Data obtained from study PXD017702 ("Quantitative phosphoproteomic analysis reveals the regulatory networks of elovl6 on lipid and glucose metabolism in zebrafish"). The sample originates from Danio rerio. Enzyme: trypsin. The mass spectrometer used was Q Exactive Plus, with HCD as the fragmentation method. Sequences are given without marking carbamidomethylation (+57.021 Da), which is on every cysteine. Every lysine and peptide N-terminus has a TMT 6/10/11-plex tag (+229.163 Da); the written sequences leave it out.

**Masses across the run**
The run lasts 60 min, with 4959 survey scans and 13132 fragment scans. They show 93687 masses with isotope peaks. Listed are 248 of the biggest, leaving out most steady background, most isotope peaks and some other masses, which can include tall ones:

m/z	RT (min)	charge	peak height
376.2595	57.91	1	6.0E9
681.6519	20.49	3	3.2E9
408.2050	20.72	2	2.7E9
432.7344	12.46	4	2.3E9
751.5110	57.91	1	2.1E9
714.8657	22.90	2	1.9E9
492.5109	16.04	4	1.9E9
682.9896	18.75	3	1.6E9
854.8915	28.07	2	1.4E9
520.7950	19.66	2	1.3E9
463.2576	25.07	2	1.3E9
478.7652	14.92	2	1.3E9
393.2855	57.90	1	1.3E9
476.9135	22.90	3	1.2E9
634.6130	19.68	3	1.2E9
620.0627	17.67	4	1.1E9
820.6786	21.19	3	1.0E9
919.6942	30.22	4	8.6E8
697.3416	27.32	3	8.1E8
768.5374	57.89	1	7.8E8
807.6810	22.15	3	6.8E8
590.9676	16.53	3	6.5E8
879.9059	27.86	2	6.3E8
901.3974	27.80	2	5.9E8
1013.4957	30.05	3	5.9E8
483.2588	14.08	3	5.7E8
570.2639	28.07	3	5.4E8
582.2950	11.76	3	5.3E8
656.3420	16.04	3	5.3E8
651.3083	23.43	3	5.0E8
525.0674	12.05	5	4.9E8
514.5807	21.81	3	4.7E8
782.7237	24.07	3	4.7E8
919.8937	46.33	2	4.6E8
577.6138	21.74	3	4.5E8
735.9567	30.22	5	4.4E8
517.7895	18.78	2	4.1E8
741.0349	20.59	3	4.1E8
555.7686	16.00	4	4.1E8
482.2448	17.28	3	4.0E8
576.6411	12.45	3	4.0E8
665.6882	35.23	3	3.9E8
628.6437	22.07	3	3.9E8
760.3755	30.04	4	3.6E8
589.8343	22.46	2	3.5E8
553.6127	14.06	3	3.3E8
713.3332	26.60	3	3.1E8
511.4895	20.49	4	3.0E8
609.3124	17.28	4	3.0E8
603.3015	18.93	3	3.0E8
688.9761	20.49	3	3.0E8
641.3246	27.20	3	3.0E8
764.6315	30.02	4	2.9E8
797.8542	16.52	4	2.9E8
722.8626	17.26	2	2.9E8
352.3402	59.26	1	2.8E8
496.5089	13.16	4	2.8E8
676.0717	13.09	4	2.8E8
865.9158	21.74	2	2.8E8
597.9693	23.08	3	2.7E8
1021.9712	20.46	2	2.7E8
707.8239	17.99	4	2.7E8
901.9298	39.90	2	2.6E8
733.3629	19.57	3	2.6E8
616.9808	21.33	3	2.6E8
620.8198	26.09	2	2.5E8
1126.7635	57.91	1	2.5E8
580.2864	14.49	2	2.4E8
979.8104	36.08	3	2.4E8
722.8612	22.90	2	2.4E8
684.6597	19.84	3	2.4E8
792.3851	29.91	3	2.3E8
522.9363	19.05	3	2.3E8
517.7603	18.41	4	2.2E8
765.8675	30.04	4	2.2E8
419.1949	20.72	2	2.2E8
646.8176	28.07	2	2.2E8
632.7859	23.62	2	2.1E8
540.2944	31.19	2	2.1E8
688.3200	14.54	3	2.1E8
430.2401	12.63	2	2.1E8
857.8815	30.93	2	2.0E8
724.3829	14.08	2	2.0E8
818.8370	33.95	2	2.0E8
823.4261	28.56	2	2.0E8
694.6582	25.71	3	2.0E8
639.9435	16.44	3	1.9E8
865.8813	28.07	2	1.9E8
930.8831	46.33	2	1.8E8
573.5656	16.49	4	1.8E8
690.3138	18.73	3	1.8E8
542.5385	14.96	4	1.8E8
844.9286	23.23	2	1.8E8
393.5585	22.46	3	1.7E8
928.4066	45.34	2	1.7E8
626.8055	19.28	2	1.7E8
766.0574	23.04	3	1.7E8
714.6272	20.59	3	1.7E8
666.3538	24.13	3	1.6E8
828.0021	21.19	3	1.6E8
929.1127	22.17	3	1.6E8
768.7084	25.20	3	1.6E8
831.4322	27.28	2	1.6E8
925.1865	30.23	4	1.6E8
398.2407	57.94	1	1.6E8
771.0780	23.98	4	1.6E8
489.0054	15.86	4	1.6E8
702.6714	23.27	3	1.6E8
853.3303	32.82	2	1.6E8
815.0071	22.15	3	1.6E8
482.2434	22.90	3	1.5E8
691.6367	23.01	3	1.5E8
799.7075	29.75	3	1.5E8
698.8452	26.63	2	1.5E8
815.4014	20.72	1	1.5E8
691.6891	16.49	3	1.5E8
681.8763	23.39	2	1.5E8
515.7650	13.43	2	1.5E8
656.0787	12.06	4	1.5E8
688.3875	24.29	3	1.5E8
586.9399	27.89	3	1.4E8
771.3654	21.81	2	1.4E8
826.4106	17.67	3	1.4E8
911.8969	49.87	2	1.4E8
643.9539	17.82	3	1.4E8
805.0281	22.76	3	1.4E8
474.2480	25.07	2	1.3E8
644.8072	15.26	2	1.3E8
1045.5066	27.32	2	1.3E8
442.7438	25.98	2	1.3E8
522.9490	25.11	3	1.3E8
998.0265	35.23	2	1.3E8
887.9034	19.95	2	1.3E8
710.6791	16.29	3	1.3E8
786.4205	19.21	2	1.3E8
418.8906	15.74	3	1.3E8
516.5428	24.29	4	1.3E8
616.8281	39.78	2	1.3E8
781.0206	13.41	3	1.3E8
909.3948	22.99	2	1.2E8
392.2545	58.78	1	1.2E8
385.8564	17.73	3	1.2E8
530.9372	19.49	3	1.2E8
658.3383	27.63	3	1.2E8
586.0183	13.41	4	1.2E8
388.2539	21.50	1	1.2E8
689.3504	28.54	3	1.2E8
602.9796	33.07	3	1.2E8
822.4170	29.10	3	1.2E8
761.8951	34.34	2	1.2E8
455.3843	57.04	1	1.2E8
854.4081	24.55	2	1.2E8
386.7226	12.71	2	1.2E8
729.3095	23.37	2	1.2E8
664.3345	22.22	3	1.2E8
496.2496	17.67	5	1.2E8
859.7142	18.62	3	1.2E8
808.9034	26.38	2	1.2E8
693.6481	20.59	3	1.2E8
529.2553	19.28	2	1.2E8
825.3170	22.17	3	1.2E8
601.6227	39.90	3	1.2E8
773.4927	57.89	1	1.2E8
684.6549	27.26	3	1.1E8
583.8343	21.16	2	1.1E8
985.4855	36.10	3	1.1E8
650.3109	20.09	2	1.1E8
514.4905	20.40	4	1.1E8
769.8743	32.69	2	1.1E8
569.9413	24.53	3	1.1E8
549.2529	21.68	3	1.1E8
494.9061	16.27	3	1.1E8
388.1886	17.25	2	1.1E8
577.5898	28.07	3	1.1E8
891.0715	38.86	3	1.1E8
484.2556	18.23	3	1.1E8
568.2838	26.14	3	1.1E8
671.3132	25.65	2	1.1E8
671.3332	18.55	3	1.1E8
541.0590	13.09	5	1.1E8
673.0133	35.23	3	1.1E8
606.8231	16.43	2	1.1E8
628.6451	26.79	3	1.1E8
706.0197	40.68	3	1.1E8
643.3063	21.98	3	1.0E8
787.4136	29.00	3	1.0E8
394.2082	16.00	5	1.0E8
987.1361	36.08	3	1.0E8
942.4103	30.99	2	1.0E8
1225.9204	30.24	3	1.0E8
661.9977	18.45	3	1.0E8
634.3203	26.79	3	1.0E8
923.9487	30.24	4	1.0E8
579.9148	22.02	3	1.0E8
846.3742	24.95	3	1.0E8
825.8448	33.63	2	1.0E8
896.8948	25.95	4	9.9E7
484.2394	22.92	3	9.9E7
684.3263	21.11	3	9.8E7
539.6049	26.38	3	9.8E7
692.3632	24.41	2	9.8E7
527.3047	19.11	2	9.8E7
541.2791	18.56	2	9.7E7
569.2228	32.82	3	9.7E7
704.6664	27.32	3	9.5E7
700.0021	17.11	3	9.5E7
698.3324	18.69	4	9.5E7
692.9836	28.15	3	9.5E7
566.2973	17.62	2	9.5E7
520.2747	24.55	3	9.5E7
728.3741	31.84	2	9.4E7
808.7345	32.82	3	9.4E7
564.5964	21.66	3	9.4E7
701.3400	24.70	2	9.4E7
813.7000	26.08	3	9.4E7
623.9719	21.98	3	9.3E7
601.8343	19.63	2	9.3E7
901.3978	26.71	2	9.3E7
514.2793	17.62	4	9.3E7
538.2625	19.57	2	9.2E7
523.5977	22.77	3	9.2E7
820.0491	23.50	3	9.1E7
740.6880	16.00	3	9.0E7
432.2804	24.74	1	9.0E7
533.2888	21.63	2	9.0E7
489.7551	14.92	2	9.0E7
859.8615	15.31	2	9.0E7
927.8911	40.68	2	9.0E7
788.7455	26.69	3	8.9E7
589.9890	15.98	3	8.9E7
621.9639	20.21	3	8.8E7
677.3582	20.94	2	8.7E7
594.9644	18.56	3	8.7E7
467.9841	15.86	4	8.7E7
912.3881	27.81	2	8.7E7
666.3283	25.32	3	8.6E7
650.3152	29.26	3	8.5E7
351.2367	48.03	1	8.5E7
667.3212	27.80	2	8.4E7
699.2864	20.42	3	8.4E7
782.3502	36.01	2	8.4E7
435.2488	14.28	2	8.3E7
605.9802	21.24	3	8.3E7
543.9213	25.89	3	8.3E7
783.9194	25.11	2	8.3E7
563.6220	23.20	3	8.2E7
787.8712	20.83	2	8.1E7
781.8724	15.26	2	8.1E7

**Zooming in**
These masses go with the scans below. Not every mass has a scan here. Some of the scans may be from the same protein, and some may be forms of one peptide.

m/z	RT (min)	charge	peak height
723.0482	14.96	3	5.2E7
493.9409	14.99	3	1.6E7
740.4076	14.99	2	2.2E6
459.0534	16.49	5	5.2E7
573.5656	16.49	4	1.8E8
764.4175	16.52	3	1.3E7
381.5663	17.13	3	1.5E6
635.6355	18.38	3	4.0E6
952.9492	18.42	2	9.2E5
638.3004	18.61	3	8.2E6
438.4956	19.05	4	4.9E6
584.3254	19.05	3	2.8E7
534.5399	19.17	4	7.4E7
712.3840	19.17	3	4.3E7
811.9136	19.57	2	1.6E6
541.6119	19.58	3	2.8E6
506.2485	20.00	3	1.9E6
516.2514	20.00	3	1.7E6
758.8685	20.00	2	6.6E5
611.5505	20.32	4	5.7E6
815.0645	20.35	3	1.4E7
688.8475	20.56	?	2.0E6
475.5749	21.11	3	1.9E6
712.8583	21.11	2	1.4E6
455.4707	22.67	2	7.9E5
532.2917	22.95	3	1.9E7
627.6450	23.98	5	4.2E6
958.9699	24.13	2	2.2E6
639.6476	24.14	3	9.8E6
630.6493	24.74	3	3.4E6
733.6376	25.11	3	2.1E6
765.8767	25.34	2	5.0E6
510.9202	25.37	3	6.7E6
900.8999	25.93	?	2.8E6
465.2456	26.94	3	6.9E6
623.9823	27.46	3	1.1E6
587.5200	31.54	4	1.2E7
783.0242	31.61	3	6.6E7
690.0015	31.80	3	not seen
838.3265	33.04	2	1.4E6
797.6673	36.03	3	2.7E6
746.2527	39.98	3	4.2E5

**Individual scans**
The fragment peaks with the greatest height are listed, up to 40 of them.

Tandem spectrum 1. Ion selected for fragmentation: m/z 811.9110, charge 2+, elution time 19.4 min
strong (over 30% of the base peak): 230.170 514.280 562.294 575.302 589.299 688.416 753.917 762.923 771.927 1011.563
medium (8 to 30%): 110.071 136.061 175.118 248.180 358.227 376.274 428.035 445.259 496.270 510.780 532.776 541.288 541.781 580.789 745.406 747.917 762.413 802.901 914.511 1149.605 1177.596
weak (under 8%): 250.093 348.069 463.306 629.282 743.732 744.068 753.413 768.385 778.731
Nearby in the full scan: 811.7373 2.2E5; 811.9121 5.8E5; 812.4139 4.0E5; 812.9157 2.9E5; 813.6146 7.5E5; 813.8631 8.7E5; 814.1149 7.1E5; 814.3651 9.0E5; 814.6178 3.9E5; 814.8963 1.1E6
Peak annotations: 514.28 -> b3-H3PO4 | 762.92 -> precursor-H3PO4^2 | 1011.56 -> y7 | 688.42 -> y4 | 230.17 -> cleaved tag | 358.23 -> b1 | 376.27 -> y1 | 802.90 -> precursor-H2O^2 | 445.26 -> b2 | 914.51 -> y6 | 463.31 -> y2
Putative peptide: QSS(+79.97)PPEPQSK, high, 98%

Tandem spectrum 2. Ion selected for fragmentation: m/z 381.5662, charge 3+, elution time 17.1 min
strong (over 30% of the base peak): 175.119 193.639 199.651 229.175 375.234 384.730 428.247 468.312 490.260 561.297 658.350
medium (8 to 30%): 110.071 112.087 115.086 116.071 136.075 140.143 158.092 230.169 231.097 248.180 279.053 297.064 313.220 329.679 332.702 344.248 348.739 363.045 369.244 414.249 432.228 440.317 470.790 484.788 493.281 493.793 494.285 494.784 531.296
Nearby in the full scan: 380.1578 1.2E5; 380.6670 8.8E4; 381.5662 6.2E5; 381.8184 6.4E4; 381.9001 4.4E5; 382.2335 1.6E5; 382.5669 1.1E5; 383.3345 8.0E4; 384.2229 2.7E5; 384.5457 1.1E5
Peak annotations: 384.73 -> b5^2 | 468.31 -> b2-NH3 | 375.23 -> y3 | 175.12 -> y1 | 490.26 -> y4 | 193.64 -> b1^2 | 428.25 -> b6^2 | 561.30 -> y5 | 658.35 -> y6 | 158.09 -> y1-NH3 | 230.17 -> cleaved tag | 329.68 -> y6^2 | 112.09 -> imm R-NH3 | 484.79 -> b7^2
Putative peptide: RVPADSLR, high, 99%

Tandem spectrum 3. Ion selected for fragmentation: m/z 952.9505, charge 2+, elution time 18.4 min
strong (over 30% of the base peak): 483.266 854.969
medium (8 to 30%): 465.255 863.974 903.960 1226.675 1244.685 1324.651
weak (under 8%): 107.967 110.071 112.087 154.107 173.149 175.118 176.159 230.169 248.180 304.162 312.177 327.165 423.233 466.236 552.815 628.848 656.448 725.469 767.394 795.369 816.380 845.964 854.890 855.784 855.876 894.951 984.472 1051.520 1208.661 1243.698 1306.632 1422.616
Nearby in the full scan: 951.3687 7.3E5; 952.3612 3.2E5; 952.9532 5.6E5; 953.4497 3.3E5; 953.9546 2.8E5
Peak annotations: 483.27 -> y5 | 903.96 -> precursor-H3PO4^2 | 1324.65 -> b8-H3PO4 | 984.47 -> y10 | 230.17 -> cleaved tag | 466.24 -> y5-NH3 | 175.12 -> y1 | 1422.62 -> b8 | 656.45 -> b2-H3PO4 | 112.09 -> imm R-NH3
Putative peptide: S(+79.97)KS(+79.97)PTSTDPPGGR, fairly high, 85%

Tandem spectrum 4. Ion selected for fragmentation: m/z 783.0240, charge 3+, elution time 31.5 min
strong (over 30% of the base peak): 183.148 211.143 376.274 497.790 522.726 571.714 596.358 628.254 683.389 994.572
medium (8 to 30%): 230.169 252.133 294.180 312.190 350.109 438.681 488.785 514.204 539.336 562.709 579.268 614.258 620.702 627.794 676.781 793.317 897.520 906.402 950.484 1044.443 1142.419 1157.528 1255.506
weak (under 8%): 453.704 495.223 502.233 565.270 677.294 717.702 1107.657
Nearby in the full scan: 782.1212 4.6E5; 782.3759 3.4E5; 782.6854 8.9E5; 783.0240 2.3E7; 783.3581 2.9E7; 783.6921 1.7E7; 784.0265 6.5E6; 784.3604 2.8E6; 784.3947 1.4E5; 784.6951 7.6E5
Peak annotations: -
Putative peptide: not identified

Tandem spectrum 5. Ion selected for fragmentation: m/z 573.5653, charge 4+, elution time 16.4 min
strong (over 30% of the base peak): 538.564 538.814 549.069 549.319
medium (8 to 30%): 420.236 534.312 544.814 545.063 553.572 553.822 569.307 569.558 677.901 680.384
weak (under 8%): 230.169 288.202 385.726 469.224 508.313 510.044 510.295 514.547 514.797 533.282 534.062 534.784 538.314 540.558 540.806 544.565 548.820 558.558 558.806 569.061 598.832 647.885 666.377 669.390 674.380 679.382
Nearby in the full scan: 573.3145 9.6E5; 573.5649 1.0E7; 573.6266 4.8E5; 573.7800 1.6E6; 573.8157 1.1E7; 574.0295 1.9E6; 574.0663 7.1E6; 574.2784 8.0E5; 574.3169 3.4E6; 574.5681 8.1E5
Peak annotations: 549.32 -> precursor-H3PO4^4 13C | 549.07 -> precursor-H3PO4^4 | 420.24 -> b6-H3PO4^2 | 569.31 -> precursor-NH3^4 | 677.90 -> y9^2 | 569.56 -> precursor-NH3^4 13C | 508.31 -> y6^2 | 669.39 -> y9-NH3^2 | 385.73 -> b5^2 | 469.22 -> b6^2 | 230.17 -> cleaved tag | 569.06 -> precursor-H2O^4
Putative peptide: AANQRS(+79.97)PLEERPTKR, low, 55%

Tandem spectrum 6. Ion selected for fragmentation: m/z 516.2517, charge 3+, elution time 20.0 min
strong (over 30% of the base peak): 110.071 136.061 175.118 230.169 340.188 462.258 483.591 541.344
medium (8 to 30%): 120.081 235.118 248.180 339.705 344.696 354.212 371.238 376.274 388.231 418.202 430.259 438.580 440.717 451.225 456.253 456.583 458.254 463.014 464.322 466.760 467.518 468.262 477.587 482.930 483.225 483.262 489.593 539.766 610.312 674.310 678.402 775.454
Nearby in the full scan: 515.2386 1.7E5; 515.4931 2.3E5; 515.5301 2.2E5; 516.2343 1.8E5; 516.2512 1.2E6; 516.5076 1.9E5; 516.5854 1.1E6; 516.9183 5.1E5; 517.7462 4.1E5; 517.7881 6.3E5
Peak annotations: 483.59 -> precursor-H3PO4^3 | 541.34 -> y5 | 175.12 -> y1 | 110.07 -> imm H | 230.17 -> cleaved tag | 371.24 -> y3 | 339.71 -> y6^2 | 678.40 -> y6 | 458.25 -> b2 | 674.31 -> b4-H3PO4 | 388.23 -> y7^2 | 483.23 -> b7-H3PO4^2 | 430.26 -> a2 | 235.12 -> int. PH | 354.21 -> y3-NH3 | 539.77 -> b8-H3PO4^2 | 775.45 -> y7
Putative peptide: NNM(+15.99)S(+79.97)PHGLPVR, high, 99%

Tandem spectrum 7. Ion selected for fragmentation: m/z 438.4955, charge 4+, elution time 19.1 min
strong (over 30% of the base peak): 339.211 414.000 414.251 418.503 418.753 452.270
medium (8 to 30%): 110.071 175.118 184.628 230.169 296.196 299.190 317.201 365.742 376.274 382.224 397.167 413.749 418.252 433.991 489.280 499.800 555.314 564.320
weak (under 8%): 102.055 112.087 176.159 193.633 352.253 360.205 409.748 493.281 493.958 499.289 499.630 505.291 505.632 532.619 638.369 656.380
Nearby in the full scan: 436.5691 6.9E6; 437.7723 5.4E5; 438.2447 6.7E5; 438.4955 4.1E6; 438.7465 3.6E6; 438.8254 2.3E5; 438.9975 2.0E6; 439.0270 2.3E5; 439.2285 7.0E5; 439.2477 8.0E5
Peak annotations: 414.00 -> precursor-H3PO4^4 | 339.21 -> y6^3 | 414.25 -> precursor-H3PO4^4 13C | 452.27 -> y9^3 | 175.12 -> y1 | 397.17 -> b1 | 564.32 -> y7-NH3^2 | 230.17 -> cleaved tag | 365.74 -> y4^2 | 296.20 -> y5^3 | 433.99 -> precursor-H2O^4 | 499.80 -> y6-NH3^2 | 382.22 -> y7^3 | 102.06 -> imm E | 112.09 -> imm R-NH3 | 638.37 -> b4-H3PO4
Putative peptide: S(+79.97)PLEERPTKR, high, 98%

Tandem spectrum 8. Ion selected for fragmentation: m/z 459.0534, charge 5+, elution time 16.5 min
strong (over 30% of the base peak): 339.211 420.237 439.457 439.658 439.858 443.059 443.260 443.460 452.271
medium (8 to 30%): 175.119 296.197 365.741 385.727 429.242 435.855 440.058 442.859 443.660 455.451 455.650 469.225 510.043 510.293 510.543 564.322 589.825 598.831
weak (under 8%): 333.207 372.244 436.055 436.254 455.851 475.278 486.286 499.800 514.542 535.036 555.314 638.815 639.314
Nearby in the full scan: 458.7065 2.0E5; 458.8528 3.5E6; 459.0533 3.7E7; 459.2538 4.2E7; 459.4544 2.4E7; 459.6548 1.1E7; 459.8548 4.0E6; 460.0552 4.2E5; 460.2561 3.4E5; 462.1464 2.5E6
Relative to scan 7, the neutral mass is about 540.28 Da heavier. The peaks in common include scan 7's y1, y4^2, y5^3, y6^3 and y9^3.
Peak annotations: 439.46 -> precursor-H3PO4^5 | 339.21 -> y6^3 | 439.66 -> precursor-H3PO4^5 13C | 452.27 -> y9^3 | 439.86 -> precursor-H3PO4^5 13C2 | 420.24 -> b6-H3PO4^2 | 365.74 -> y4^2 | 589.83 -> b9-H3PO4^2 | 455.65 -> precursor-NH3^5 | 175.12 -> y1 | 440.06 -> precursor-H3PO4^5 13C3 | 564.32 -> y7-NH3^2 | 385.73 -> b5^2 | 455.45 -> precursor-H2O^5 | 469.23 -> b6^2 | 296.20 -> y5^3 | 639.31 -> b9^2 13C | 486.29 -> b3 | 372.24 -> b2 | 455.85 -> precursor-NH3^5 13C | 499.80 -> y6-NH3^2 | 638.82 -> b9^2
Putative peptide: AANQRS(+79.97)PLEERPTKR, fairly high, 95%

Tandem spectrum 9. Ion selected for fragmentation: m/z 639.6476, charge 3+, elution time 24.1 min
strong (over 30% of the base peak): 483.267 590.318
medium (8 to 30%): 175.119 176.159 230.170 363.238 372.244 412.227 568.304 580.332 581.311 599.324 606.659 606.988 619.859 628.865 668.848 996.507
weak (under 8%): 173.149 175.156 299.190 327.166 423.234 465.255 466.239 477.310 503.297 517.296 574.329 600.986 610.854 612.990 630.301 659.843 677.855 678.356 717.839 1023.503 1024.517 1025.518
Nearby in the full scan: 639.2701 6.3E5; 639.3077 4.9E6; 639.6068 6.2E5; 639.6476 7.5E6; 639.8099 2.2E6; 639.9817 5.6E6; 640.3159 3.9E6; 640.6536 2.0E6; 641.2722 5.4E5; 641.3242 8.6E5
Peak annotations: 483.27 -> y5 | 412.23 -> b3-H3PO4^2 | 668.85 -> b8-H3PO4^2 | 606.99 -> precursor-H3PO4^3 | 230.17 -> cleaved tag | 996.51 -> y10 | 175.12 -> y1 | 717.84 -> b8^2 | 466.24 -> y5-NH3 | 517.30 -> b5-H3PO4^2
Putative peptide: S(+79.97)KS(+79.97)PISTDPPGGR, fairly high, 85%

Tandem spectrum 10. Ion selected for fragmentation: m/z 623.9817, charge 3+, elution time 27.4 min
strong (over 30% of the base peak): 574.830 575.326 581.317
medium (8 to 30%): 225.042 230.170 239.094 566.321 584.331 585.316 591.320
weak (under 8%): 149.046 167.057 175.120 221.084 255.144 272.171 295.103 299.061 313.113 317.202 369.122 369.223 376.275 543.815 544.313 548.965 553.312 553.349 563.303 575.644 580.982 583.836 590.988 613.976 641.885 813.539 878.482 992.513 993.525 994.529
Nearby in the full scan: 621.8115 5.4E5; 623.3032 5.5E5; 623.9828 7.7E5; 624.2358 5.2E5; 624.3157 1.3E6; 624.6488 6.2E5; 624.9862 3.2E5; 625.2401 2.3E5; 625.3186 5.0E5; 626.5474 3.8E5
Peak annotations: 574.83 -> b5^2 | 230.17 -> cleaved tag | 553.31 -> y5 | 175.12 -> y1 | 255.14 -> y2-NH3 | 272.17 -> y2 | 994.53 -> b4 13C2 | 369.22 -> y3 | 993.53 -> b4 13C | 992.51 -> b4
Putative peptide: T(+79.97)SKHRS(+79.97)PSPPR at M+2, very low, 30% / TS(+79.97)KHRS(+79.97)PSPPR at M+2, very low, 30%
The peaks do not settle the modification site.

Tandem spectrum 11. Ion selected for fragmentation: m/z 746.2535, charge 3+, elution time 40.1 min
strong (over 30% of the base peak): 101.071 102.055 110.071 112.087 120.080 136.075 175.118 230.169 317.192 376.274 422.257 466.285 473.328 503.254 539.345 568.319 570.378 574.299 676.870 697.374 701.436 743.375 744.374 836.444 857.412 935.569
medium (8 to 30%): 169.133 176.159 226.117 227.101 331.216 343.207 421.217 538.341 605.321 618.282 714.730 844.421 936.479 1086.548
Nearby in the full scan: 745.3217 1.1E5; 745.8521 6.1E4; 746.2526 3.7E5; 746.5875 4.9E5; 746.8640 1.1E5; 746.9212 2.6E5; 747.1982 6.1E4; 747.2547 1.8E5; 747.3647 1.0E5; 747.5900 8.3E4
Peak annotations: -
Putative peptide: unknown

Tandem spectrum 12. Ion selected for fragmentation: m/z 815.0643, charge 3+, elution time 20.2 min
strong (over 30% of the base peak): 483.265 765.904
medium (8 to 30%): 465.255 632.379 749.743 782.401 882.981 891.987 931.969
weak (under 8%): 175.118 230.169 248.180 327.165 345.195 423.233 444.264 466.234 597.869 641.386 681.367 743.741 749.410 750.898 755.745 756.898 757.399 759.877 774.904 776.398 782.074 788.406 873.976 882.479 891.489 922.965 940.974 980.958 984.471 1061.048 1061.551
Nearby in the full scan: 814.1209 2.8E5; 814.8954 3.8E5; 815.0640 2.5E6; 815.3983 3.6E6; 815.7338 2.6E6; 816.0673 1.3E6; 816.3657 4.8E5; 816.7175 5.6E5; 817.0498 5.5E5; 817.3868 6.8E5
Compared with scan 3, this peptide measures about 538.28 Da heavier. The peaks in common include scan 3's y1, y5 and y10.
Peak annotations: 483.27 -> y5 | 931.97 -> b13-H3PO4^2 | 782.40 -> precursor-H3PO4^3 | 980.96 -> b13^2 | 681.37 -> b8-H3PO4^2 | 230.17 -> cleaved tag | 345.20 -> b1 | 984.47 -> y10 | 175.12 -> y1 | 466.23 -> y5-NH3 | 444.26 -> b2 | 597.87 -> b7-H3PO4^2
Putative peptide: DVPARS(+79.97)KS(+79.97)PTSTDPPGGR, fairly high, 85%

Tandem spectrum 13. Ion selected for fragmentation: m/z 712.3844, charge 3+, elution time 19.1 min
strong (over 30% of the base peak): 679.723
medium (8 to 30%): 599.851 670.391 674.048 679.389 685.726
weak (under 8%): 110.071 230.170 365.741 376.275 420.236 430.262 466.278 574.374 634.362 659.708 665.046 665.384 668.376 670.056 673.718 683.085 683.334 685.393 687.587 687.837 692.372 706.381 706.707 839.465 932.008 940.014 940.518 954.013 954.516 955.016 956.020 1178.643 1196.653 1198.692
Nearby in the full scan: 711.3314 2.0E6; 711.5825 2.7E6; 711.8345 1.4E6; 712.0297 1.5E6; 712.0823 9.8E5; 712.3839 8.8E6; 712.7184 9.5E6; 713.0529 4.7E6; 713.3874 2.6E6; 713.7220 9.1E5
Peak annotations: 679.72 -> precursor-H3PO4^3 | 599.85 -> y8^2 | 430.26 -> y5^2 | 230.17 -> cleaved tag | 706.71 -> precursor-NH3^3 | 574.37 -> y3 | 839.47 -> b6-H3PO4 | 365.74 -> y4^2 | 420.24 -> b6-H3PO4^2 | 706.38 -> precursor-H2O^3 | 376.28 -> y1 | 1178.64 -> b9-H3PO4 | 1198.69 -> y8 | 634.36 -> y9-H3PO4^2
Putative peptide: AANQRS(+79.97)PLEERPTK, fairly high, 90%

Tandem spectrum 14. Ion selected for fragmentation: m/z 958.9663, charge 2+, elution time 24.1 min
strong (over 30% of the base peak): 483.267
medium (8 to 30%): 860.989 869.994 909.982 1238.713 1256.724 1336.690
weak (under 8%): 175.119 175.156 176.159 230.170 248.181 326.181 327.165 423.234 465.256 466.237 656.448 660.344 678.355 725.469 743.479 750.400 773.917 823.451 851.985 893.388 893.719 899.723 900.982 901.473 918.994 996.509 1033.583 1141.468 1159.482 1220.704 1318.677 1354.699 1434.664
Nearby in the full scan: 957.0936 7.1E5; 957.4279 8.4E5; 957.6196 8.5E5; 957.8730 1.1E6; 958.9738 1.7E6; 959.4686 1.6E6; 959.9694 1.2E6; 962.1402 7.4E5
The same neutral mass as scan 9, in a different charge state and at about the same time. The peaks in common include that scan's y1, y5 and y10.
Peak annotations: 483.27 -> y5 | 909.98 -> precursor-H3PO4^2 | 1336.69 -> b8-H3PO4 | 230.17 -> cleaved tag | 996.51 -> y10 | 466.24 -> y5-NH3 | 1434.66 -> b8 | 823.45 -> b3-H3PO4 | 175.12 -> y1 | 656.45 -> b2-H3PO4 | 1033.58 -> b5-H3PO4
Putative peptide: S(+79.97)KS(+79.97)PISTDPPGGR, fairly high, 90%

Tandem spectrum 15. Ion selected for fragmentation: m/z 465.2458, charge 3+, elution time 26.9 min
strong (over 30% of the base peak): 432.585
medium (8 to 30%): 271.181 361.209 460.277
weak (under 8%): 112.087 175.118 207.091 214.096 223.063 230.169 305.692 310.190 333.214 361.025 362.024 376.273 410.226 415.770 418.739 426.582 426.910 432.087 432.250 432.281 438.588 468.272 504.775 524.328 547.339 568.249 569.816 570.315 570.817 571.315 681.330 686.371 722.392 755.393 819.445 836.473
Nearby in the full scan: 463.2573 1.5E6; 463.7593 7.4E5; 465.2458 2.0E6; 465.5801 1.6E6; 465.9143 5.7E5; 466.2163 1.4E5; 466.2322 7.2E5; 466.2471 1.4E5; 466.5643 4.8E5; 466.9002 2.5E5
Peak annotations: 432.59 -> precursor-H3PO4^3 | 271.18 -> y4^2 | 460.28 -> b2 | 361.21 -> b1 | 418.74 -> y7-H3PO4^2 | 305.69 -> y5-H3PO4^2 | 230.17 -> cleaved tag | 175.12 -> y1 | 755.39 -> b5-H3PO4 | 836.47 -> y7-H3PO4 | 112.09 -> imm R-NH3 | 432.28 -> a2 | 333.21 -> a1 | 468.27 -> y8-H3PO4^2 | 504.78 -> b7-H3PO4^2 | 524.33 -> y4-NH3 | 686.37 -> b4
Putative peptide: MVPES(+79.97)PRLR, fairly high, 95%

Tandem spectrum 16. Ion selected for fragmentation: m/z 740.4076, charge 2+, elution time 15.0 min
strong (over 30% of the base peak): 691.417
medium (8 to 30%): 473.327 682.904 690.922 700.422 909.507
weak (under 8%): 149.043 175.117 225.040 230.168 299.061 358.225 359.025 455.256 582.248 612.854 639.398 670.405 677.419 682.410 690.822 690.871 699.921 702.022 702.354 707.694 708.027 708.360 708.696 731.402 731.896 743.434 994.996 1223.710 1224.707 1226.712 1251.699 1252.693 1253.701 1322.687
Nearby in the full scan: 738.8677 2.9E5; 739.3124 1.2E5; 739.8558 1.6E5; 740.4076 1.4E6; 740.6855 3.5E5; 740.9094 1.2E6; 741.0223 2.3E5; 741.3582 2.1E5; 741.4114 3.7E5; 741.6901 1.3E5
Peak annotations: 691.42 -> precursor-H3PO4^2 | 473.33 -> y2 | 909.51 -> b7-H3PO4 | 743.43 -> b5 | 639.40 -> y4-H3PO4 | 455.26 -> b7-H3PO4^2 | 731.90 -> precursor-NH3^2 | 358.23 -> b1 | 731.40 -> precursor-H2O^2
Putative peptide: QAASRPS(+79.97)PK, fairly high, 90%

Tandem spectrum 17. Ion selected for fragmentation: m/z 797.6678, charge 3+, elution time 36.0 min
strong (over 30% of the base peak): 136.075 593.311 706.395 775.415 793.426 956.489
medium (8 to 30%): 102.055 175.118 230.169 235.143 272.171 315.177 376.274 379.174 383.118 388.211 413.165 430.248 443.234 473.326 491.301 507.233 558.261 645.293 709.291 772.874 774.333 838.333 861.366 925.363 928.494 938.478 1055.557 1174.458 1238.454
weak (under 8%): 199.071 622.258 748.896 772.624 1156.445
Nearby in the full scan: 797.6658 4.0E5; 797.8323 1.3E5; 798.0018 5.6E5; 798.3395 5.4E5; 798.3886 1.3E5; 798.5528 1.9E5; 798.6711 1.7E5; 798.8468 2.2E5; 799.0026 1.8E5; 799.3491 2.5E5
Peak annotations: 136.08 -> imm Y | 793.43 -> b5 | 775.42 -> b5-H2O | 956.49 -> b6 | 593.31 -> b3 | 706.40 -> b4 | 938.48 -> b6-H2O | 1055.56 -> b7 | 709.29 -> y6 | 443.23 -> y4-CH4SO | 645.29 -> y6-CH4SO | 230.17 -> cleaved tag | 175.12 -> y1 | 507.23 -> y4 | 430.25 -> b2 | 379.17 -> y3 | 861.37 -> y8-CH4SO | 1238.45 -> y11-H3PO4 | 925.36 -> y8 | 928.49 -> a6 | 315.18 -> y3-CH4SO | 102.06 -> imm E | 838.33 -> y7 | 774.33 -> y7-CH4SO | 558.26 -> y5-CH4SO | 622.26 -> y5
Putative peptide: AEYLSYVES(+79.97)DSESDQGM(+15.99)R, fairly high, 95%

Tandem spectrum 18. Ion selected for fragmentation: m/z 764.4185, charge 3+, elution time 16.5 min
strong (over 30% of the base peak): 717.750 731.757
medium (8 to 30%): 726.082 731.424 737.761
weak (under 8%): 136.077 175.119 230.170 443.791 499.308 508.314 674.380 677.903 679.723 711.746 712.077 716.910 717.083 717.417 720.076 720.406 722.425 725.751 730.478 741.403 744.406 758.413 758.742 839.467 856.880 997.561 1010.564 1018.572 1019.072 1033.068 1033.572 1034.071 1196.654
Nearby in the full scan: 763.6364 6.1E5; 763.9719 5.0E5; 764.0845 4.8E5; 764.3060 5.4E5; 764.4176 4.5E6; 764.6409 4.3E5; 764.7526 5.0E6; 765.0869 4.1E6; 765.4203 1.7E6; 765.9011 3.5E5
Against scan 13, this peptide measures about 156.10 Da heavier. Moved by the same mass, divided by the ion's charge: scan 13's y3 to 730.48 (y4 here), y4^2 to 443.79 (y5^2 here), y5^2 to 508.31 (y6^2 here), y8^2 to 677.90 (y9^2 here).
Peak annotations: 731.76 -> precursor-H3PO4^3 | 758.74 -> precursor-NH3^3 | 677.90 -> y9^2 | 758.41 -> precursor-H2O^3 | 508.31 -> y6^2 | 499.31 -> y6-H2O^2 | 230.17 -> cleaved tag | 443.79 -> y5^2 | 175.12 -> y1 | 730.48 -> y4
Putative peptide: AANQRS(+79.97)PLEERPTKR, fairly high, 90%

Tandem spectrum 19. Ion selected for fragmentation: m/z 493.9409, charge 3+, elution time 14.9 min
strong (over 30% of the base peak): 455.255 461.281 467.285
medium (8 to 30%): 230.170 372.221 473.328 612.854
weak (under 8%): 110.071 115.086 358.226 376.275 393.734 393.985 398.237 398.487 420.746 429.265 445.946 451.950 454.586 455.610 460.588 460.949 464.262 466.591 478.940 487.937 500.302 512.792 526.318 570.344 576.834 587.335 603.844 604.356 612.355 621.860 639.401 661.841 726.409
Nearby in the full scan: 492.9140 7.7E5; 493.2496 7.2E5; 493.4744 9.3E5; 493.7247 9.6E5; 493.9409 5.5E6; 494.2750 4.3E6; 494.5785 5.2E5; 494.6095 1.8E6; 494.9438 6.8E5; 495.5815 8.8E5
Peak annotations: 461.28 -> precursor-H3PO4^3 | 455.26 -> b7-H3PO4^2 | 473.33 -> y2 | 372.22 -> b5^2 | 230.17 -> cleaved tag | 376.28 -> y1 | 358.23 -> b1 | 639.40 -> y4-H3PO4 | 500.30 -> b3 | 429.27 -> b2 | 726.41 -> b5-NH3 | 420.75 -> b6^2 | 587.34 -> b4 | 487.94 -> precursor-H2O^3
Putative peptide: QAASRPS(+79.97)PK, high, 99%

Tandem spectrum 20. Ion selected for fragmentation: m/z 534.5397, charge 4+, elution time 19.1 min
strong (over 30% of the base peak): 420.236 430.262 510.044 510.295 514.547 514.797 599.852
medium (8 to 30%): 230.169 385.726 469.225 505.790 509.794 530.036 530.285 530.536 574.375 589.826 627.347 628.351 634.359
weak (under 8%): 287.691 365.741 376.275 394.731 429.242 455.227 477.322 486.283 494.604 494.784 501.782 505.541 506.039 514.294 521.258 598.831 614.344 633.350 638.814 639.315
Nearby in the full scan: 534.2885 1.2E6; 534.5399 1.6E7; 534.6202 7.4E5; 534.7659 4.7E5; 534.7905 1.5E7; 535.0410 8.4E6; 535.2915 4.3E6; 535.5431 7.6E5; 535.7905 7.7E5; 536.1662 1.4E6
The same neutral mass as scan 13, in a different charge state and at about the same time. Recurring here: that scan's y1, y3, y4^2, y5^2 and y8^2.
Peak annotations: 510.30 -> precursor-H3PO4^4 13C | 510.04 -> precursor-H3PO4^4 | 599.85 -> y8^2 | 420.24 -> b6-H3PO4^2 | 430.26 -> y5^2 | 574.38 -> y3 | 634.36 -> y9-H3PO4^2 | 230.17 -> cleaved tag | 469.23 -> b6^2 | 589.83 -> b9-H3PO4^2 | 385.73 -> b5^2 | 530.29 -> precursor-NH3^4 | 530.54 -> precursor-NH3^4 13C | 530.04 -> precursor-H2O^4 | 365.74 -> y4^2 | 287.69 -> y3^2 | 376.28 -> y1 | 639.32 -> b9^2 13C | 521.26 -> b11^3 | 638.81 -> b9^2 | 494.78 -> y6^2 | 486.28 -> b3 | 477.32 -> y2 | 614.34 -> b4
Putative peptide: AANQRS(+79.97)PLEERPTK, high, 99%

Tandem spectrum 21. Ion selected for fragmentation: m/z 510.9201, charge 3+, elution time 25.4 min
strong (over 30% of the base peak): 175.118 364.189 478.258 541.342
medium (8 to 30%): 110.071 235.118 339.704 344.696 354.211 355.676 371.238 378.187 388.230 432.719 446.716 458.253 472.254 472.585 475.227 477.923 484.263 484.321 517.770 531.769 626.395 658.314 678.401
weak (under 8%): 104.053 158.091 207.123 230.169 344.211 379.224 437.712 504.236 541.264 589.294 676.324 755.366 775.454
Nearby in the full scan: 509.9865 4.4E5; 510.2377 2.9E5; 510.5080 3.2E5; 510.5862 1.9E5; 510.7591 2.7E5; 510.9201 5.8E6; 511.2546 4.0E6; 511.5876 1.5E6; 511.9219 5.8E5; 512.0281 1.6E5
Against scan 6, this peptide measures about 15.99 Da lighter. Shared peaks include scan 6's b2, y1, y3, y5, y6, y6^2, y7 and y7^2.
Peak annotations: 478.26 -> precursor-H3PO4^3 | 541.34 -> y5 | 175.12 -> y1 | 658.31 -> b4-H3PO4 | 371.24 -> y3 | 678.40 -> y6 | 110.07 -> imm H | 458.25 -> b2 | 475.23 -> b7-H3PO4^2 | 446.72 -> b6-H3PO4^2 | 531.77 -> b8-H3PO4^2 | 339.70 -> y6^2 | 354.21 -> y3-NH3 | 235.12 -> int. PH | 484.32 -> y4 | 388.23 -> y7^2 | 755.37 -> b5-H3PO4 | 344.21 -> b1 | 207.12 -> int. PH-CO | 230.17 -> cleaved tag | 589.29 -> b3 | 775.45 -> y7 | 104.05 -> imm M | 158.09 -> y1-NH3
Putative peptide: NNMS(+79.97)PHGLPVR, high, 99%

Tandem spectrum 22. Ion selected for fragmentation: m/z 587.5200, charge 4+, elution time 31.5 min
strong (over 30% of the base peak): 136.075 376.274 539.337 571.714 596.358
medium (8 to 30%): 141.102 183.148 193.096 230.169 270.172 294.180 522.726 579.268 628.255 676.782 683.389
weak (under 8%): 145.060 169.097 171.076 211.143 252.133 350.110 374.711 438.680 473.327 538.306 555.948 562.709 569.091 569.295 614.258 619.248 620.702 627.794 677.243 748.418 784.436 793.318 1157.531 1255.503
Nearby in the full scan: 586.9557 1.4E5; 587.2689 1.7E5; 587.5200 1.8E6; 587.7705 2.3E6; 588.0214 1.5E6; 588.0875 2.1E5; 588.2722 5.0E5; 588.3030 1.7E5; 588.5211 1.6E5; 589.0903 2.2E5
Peak annotations: -
Putative peptide: none found

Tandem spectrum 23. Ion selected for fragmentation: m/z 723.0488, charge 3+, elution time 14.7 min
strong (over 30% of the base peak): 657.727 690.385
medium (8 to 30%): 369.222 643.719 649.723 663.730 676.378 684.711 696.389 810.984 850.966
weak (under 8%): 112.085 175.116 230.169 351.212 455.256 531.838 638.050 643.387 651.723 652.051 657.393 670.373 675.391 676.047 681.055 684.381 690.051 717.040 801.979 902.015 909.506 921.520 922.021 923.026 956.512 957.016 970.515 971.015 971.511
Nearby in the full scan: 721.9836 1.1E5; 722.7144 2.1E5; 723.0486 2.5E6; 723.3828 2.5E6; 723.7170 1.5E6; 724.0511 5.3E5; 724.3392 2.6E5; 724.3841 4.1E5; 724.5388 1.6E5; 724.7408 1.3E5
Peak annotations: 690.39 -> precursor-H3PO4^3 | 369.22 -> y3 | 850.97 -> b11-H3PO4^2 | 175.12 -> y1 | 455.26 -> b7-H3PO4^2 | 351.21 -> y3-H2O | 230.17 -> cleaved tag | 717.04 -> precursor-H2O^3 | 909.51 -> b7-H3PO4 | 531.84 -> y7-H3PO4^2 | 112.09 -> imm R-NH3
Putative peptide: QAASRPS(+79.97)PKRT(+79.97)PPR, low, 50% / QAAS(+79.97)RPSPKRT(+79.97)PPR, very low, 10%
The peaks do not settle the modification site.

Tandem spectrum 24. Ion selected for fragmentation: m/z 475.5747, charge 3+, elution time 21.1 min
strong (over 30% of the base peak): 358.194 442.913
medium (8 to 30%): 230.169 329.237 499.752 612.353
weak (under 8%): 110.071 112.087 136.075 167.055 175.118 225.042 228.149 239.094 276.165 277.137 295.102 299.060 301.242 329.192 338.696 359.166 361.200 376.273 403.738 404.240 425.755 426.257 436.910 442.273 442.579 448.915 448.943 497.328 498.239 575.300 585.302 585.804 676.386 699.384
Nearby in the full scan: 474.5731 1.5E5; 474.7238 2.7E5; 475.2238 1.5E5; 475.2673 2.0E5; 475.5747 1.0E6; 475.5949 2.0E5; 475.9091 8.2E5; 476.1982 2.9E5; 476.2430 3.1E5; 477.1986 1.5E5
Peak annotations: 442.91 -> precursor-H3PO4^3 | 358.19 -> y6-H3PO4^2 | 499.75 -> y9-H3PO4^2 | 612.35 -> b4 | 329.24 -> b1 | 230.17 -> cleaved tag | 175.12 -> y1 | 301.24 -> a1 | 359.17 -> y3-H3PO4 | 112.09 -> imm R-NH3 | 497.33 -> b3 | 699.38 -> b5
Putative peptide: VPADSLRDS(+79.97)R, high, 98%

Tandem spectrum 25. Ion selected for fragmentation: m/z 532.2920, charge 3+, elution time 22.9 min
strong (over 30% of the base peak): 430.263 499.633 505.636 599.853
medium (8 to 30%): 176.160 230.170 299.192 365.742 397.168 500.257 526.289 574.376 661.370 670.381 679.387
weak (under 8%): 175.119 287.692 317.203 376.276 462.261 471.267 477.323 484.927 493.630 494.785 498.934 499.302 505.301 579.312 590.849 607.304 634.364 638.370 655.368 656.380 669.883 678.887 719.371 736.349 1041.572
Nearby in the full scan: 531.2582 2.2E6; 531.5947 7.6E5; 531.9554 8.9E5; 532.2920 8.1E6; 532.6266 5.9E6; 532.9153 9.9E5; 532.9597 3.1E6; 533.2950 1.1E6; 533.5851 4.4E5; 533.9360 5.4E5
Compared with scan 20, this peptide measures about 540.28 Da lighter. Recurring here: scan 20's y1, y2, y3, y3^2, y4^2, y5^2, y6^2 and y8^2.
Peak annotations: 499.63 -> precursor-H3PO4^3 | 430.26 -> y5^2 | 599.85 -> y8^2 | 574.38 -> y3 | 230.17 -> cleaved tag | 397.17 -> b1 | 526.29 -> precursor-H2O^3 | 365.74 -> y4^2 | 376.28 -> y1 | 736.35 -> b4 | 287.69 -> y3^2 | 462.26 -> b6-H3PO4^2 | 477.32 -> y2 | 638.37 -> b4-H3PO4 | 494.79 -> y6^2 | 607.30 -> b3 | 590.85 -> y8-H2O^2 | 579.31 -> a3
Putative peptide: S(+79.97)PLEERPTK, high, 99%

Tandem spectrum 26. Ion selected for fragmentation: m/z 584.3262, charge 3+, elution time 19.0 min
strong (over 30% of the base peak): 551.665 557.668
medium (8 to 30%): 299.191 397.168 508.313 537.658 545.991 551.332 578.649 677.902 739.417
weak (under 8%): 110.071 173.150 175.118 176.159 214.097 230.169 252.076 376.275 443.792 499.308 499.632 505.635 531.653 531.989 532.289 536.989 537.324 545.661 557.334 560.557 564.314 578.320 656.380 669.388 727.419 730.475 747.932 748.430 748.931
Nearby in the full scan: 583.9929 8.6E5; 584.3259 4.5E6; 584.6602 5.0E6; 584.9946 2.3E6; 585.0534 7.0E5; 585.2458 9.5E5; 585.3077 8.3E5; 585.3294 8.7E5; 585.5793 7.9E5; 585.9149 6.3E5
Relative to scan 25, the neutral mass is about 156.10 Da heavier. Recurring here: that scan's b1. Shifted by that mass, divided by the ion's charge: scan 25's y3 to 730.48 (y4 here), y4^2 to 443.79 (y5^2 here), y5^2 to 508.31 (y6^2 here), y8^2 to 677.90 (y9^2 here).
Peak annotations: 551.67 -> precursor-H3PO4^3 | 677.90 -> y9^2 | 508.31 -> y6^2 | 578.65 -> precursor-NH3^3 | 397.17 -> b1 | 230.17 -> cleaved tag | 578.32 -> precursor-H2O^3 | 669.39 -> y9-NH3^2 | 443.79 -> y5^2 | 499.31 -> y6-H2O^2 | 730.48 -> y4 | 175.12 -> y1
Putative peptide: S(+79.97)PLEERPTKR, high, 99%

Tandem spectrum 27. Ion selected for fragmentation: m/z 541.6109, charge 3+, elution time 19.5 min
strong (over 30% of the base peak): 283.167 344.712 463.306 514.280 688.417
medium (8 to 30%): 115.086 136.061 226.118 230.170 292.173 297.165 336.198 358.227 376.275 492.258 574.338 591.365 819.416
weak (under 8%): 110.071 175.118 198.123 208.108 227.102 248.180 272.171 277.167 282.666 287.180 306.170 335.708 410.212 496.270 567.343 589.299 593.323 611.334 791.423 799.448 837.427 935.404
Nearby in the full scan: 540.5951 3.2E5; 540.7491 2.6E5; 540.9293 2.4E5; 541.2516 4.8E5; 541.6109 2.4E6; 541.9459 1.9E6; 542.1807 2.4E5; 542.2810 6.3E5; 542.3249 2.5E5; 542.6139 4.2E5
Same neutral mass as scan 1, in a different charge state and at about the same time. Recurring here: scan 1's b1, y1, y2 and y4.
Peak annotations: 463.31 -> y2 | 344.71 -> y4^2 | 688.42 -> y4 | 514.28 -> b3-H3PO4 | 591.37 -> y3 | 226.12 -> int. PQ | 230.17 -> cleaved tag | 336.20 -> y4-NH3^2 | 376.28 -> y1 | 358.23 -> b1 | 574.34 -> y3-NH3 | 837.43 -> b6-H3PO4 | 799.45 -> y5-H2O | 935.40 -> b6 | 227.10 -> int. PE | 611.33 -> b4-H3PO4 | 335.71 -> y4-H2O^2 | 198.12 -> int. PQ-CO | 287.18 -> y3-H2O^2
Putative peptide: QSS(+79.97)PPEPQSK, medium, 70% / QS(+79.97)SPPEPQSK, very low, 25%
The peaks do not settle the modification site.

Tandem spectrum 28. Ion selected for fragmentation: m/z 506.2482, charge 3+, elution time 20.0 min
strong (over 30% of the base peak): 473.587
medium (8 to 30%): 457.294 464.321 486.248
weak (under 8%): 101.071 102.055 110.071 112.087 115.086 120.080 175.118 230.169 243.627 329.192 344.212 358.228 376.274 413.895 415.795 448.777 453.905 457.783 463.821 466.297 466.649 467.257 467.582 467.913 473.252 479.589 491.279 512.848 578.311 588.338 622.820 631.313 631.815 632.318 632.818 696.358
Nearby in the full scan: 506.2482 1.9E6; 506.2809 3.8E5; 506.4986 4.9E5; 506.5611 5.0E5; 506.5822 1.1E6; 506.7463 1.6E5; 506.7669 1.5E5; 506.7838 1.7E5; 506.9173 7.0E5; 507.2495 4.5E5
Peak annotations: 473.59 -> precursor-H3PO4^3 | 486.25 -> y4-H3PO4 | 230.17 -> cleaved tag | 175.12 -> y1 | 467.26 -> b6^2 | 578.31 -> b3 | 491.28 -> b2 | 112.09 -> imm R-NH3 | 344.21 -> b1 | 243.63 -> y4-H3PO4^2 | 120.08 -> imm F | 622.82 -> b9-H3PO4^2 | 101.07 -> imm Q
Putative peptide: NFSQARPMT(+79.97)R, high, 99%

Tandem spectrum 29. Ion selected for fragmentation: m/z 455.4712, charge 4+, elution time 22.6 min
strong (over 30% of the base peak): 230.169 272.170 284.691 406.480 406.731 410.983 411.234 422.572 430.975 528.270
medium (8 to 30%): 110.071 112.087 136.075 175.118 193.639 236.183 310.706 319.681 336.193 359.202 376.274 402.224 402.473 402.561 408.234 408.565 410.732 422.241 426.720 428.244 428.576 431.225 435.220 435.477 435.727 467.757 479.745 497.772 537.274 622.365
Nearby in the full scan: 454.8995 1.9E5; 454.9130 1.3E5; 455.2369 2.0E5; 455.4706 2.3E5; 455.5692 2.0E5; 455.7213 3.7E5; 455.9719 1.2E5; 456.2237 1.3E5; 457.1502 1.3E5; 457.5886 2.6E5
Peak annotations: 284.69 -> b3-H3PO4^2 | 528.27 -> y9-H3PO4^2 | 230.17 -> cleaved tag | 430.98 -> precursor-H3PO4^4 | 175.12 -> y1 | 431.23 -> y7-H3PO4^2 | 359.20 -> y3 | 193.64 -> b1^2 | 136.08 -> imm Y | 479.75 -> y8-H3PO4^2 | 112.09 -> imm R-NH3
Putative peptide: RLS(+79.97)PPRNYS(+79.97)PSR, fairly high, 95%

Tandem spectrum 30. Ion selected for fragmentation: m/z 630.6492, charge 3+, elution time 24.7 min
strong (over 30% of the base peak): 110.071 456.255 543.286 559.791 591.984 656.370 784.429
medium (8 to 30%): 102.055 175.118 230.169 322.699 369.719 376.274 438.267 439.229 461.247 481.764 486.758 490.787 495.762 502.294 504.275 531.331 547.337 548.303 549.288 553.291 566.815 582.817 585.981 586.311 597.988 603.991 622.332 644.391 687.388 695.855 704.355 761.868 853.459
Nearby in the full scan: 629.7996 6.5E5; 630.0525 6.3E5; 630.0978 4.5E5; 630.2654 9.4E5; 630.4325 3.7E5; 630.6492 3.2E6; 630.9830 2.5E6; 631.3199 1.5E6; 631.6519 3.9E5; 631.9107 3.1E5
Peak annotations: 110.07 -> imm H | 656.37 -> y6 | 543.29 -> y5 | 784.43 -> y7 | 456.26 -> y4 | 687.39 -> b5-H3PO4 | 230.17 -> cleaved tag | 461.25 -> y8^2 | 175.12 -> y1 | 495.76 -> y9-H2O^2 | 531.33 -> b3 | 597.99 -> precursor-H3PO4^3 | 553.29 -> y10^2 | 439.23 -> y4-NH3
Putative peptide: SLTSS(+79.97)PSHQLSPPSR, medium, 80% / SLTS(+79.97)SPSHQLSPPSR, very low, 20%
The peaks do not settle the modification site.

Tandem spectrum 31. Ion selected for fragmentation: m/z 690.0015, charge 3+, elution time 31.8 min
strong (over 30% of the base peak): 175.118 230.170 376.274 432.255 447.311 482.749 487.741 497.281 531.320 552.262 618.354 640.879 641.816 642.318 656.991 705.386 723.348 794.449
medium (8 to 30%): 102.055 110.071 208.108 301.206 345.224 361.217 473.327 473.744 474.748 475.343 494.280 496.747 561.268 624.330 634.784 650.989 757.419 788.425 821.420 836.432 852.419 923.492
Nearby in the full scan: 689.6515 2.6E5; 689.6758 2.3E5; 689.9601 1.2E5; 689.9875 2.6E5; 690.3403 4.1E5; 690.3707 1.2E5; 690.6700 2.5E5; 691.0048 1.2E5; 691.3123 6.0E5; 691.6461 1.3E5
Peak annotations: 175.12 -> y1 | 230.17 -> cleaved tag | 794.45 -> y7 | 497.28 -> y4 | 821.42 -> b5 | 494.28 -> b2 | 102.06 -> imm E
Putative peptide: YTPTETSS(+79.97)PPLSPPQR at M+1, very low, 30% / YTPTETS(+79.97)SPPLSPPQR at M+1, very low, 10% / YTPTET(+79.97)SSPPLSPPQR at M+1, very low, 10%
The peaks do not settle the modification site.

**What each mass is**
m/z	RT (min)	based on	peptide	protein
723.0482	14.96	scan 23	QAASRPS(+79.97)PKRT(+79.97)PPR (only a guess)	srrm2, if the peptide is right
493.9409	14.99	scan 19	QAASRPS(+79.97)PK	srrm2
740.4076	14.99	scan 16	QAASRPS(+79.97)PK	srrm2
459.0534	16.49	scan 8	AANQRS(+79.97)PLEERPTKR	cwc22
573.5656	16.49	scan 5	AANQRS(+79.97)PLEERPTKR (uncertain)	cwc22, if the peptide is right
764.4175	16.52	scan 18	AANQRS(+79.97)PLEERPTKR	cwc22
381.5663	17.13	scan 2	RVPADSLR	srrm2
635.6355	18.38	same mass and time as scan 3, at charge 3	S(+79.97)KS(+79.97)PTSTDPPGGR	a variant or close relative of srrm2
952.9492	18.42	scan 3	S(+79.97)KS(+79.97)PTSTDPPGGR	a variant or close relative of srrm2
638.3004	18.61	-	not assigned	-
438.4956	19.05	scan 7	S(+79.97)PLEERPTKR	cwc22
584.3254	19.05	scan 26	S(+79.97)PLEERPTKR	cwc22
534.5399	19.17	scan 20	AANQRS(+79.97)PLEERPTK	cwc22
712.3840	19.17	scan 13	AANQRS(+79.97)PLEERPTK	cwc22
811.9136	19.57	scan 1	QSS(+79.97)PPEPQSK	srrm2
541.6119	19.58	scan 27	QSS(+79.97)PPEPQSK (site uncertain)	srrm2
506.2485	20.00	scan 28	NFSQARPMT(+79.97)R	phldb1b
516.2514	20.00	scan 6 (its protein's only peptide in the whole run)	NNM(+15.99)S(+79.97)PHGLPVR	mta1 (rests on one peptide)
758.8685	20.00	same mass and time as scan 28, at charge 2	NFSQARPMT(+79.97)R	phldb1b
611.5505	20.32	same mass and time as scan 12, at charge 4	DVPARS(+79.97)KS(+79.97)PTSTDPPGGR	a variant or close relative of srrm2
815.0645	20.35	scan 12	DVPARS(+79.97)KS(+79.97)PTSTDPPGGR	a variant or close relative of srrm2
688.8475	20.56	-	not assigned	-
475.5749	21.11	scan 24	VPADSLRDS(+79.97)R	srrm2
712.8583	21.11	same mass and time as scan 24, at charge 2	VPADSLRDS(+79.97)R	srrm2
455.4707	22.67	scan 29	RLS(+79.97)PPRNYS(+79.97)PSR	srrm2
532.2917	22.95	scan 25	S(+79.97)PLEERPTK	cwc22
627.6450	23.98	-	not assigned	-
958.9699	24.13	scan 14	S(+79.97)KS(+79.97)PISTDPPGGR	srrm2
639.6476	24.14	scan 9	S(+79.97)KS(+79.97)PISTDPPGGR	srrm2
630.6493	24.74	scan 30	SLTSS(+79.97)PSHQLSPPSR (site uncertain)	phldb1b
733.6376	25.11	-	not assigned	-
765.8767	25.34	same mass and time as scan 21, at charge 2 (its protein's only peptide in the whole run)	NNMS(+79.97)PHGLPVR	mta1 (rests on one peptide)
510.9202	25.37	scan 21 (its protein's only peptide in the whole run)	NNMS(+79.97)PHGLPVR	mta1 (rests on one peptide)
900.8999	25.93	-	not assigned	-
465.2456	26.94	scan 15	MVPES(+79.97)PRLR	phldb1b
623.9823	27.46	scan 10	T(+79.97)SKHRS(+79.97)PSPPR at M+2 (only a guess)	srrm2, if the peptide is right
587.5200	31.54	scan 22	not assigned	-
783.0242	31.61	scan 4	not assigned	-
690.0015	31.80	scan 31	YTPTETSS(+79.97)PPLSPPQR at M+1 (only a guess)	srrm2, if the peptide is right
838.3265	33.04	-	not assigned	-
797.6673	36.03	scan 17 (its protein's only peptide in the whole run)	AEYLSYVES(+79.97)DSESDQGM(+15.99)R	cyp4v2a (rests on one peptide)
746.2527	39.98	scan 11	not assigned	-

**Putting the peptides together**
- Scans 1, 2, 3, 9, 12, 14, 16, 19, 24, 27 and 29: 8 peptides of Serine/arginine repetitive matrix protein 2 isoform X1 (srrm2, A0A8M9PZ27) or of its close relatives. Scans 10, 23 and 31 may belong here too.
- Scans 7, 8, 13, 18, 20, 25 and 26: 4 peptides of Pre-mRNA-splicing factor CWC22 homolog (cwc22, Q08C72). These scans cover residues 828-842 of its 985 residues. Scan 5 may belong here too.
- Scans 15, 28 and 30: 3 peptides of Pleckstrin homology-like domain family B member 1 isoform X1 (phldb1b, A0AC58HCC6). These scans cover residues 474-488, 567-575 and 1434-1443 of its 1595 residues.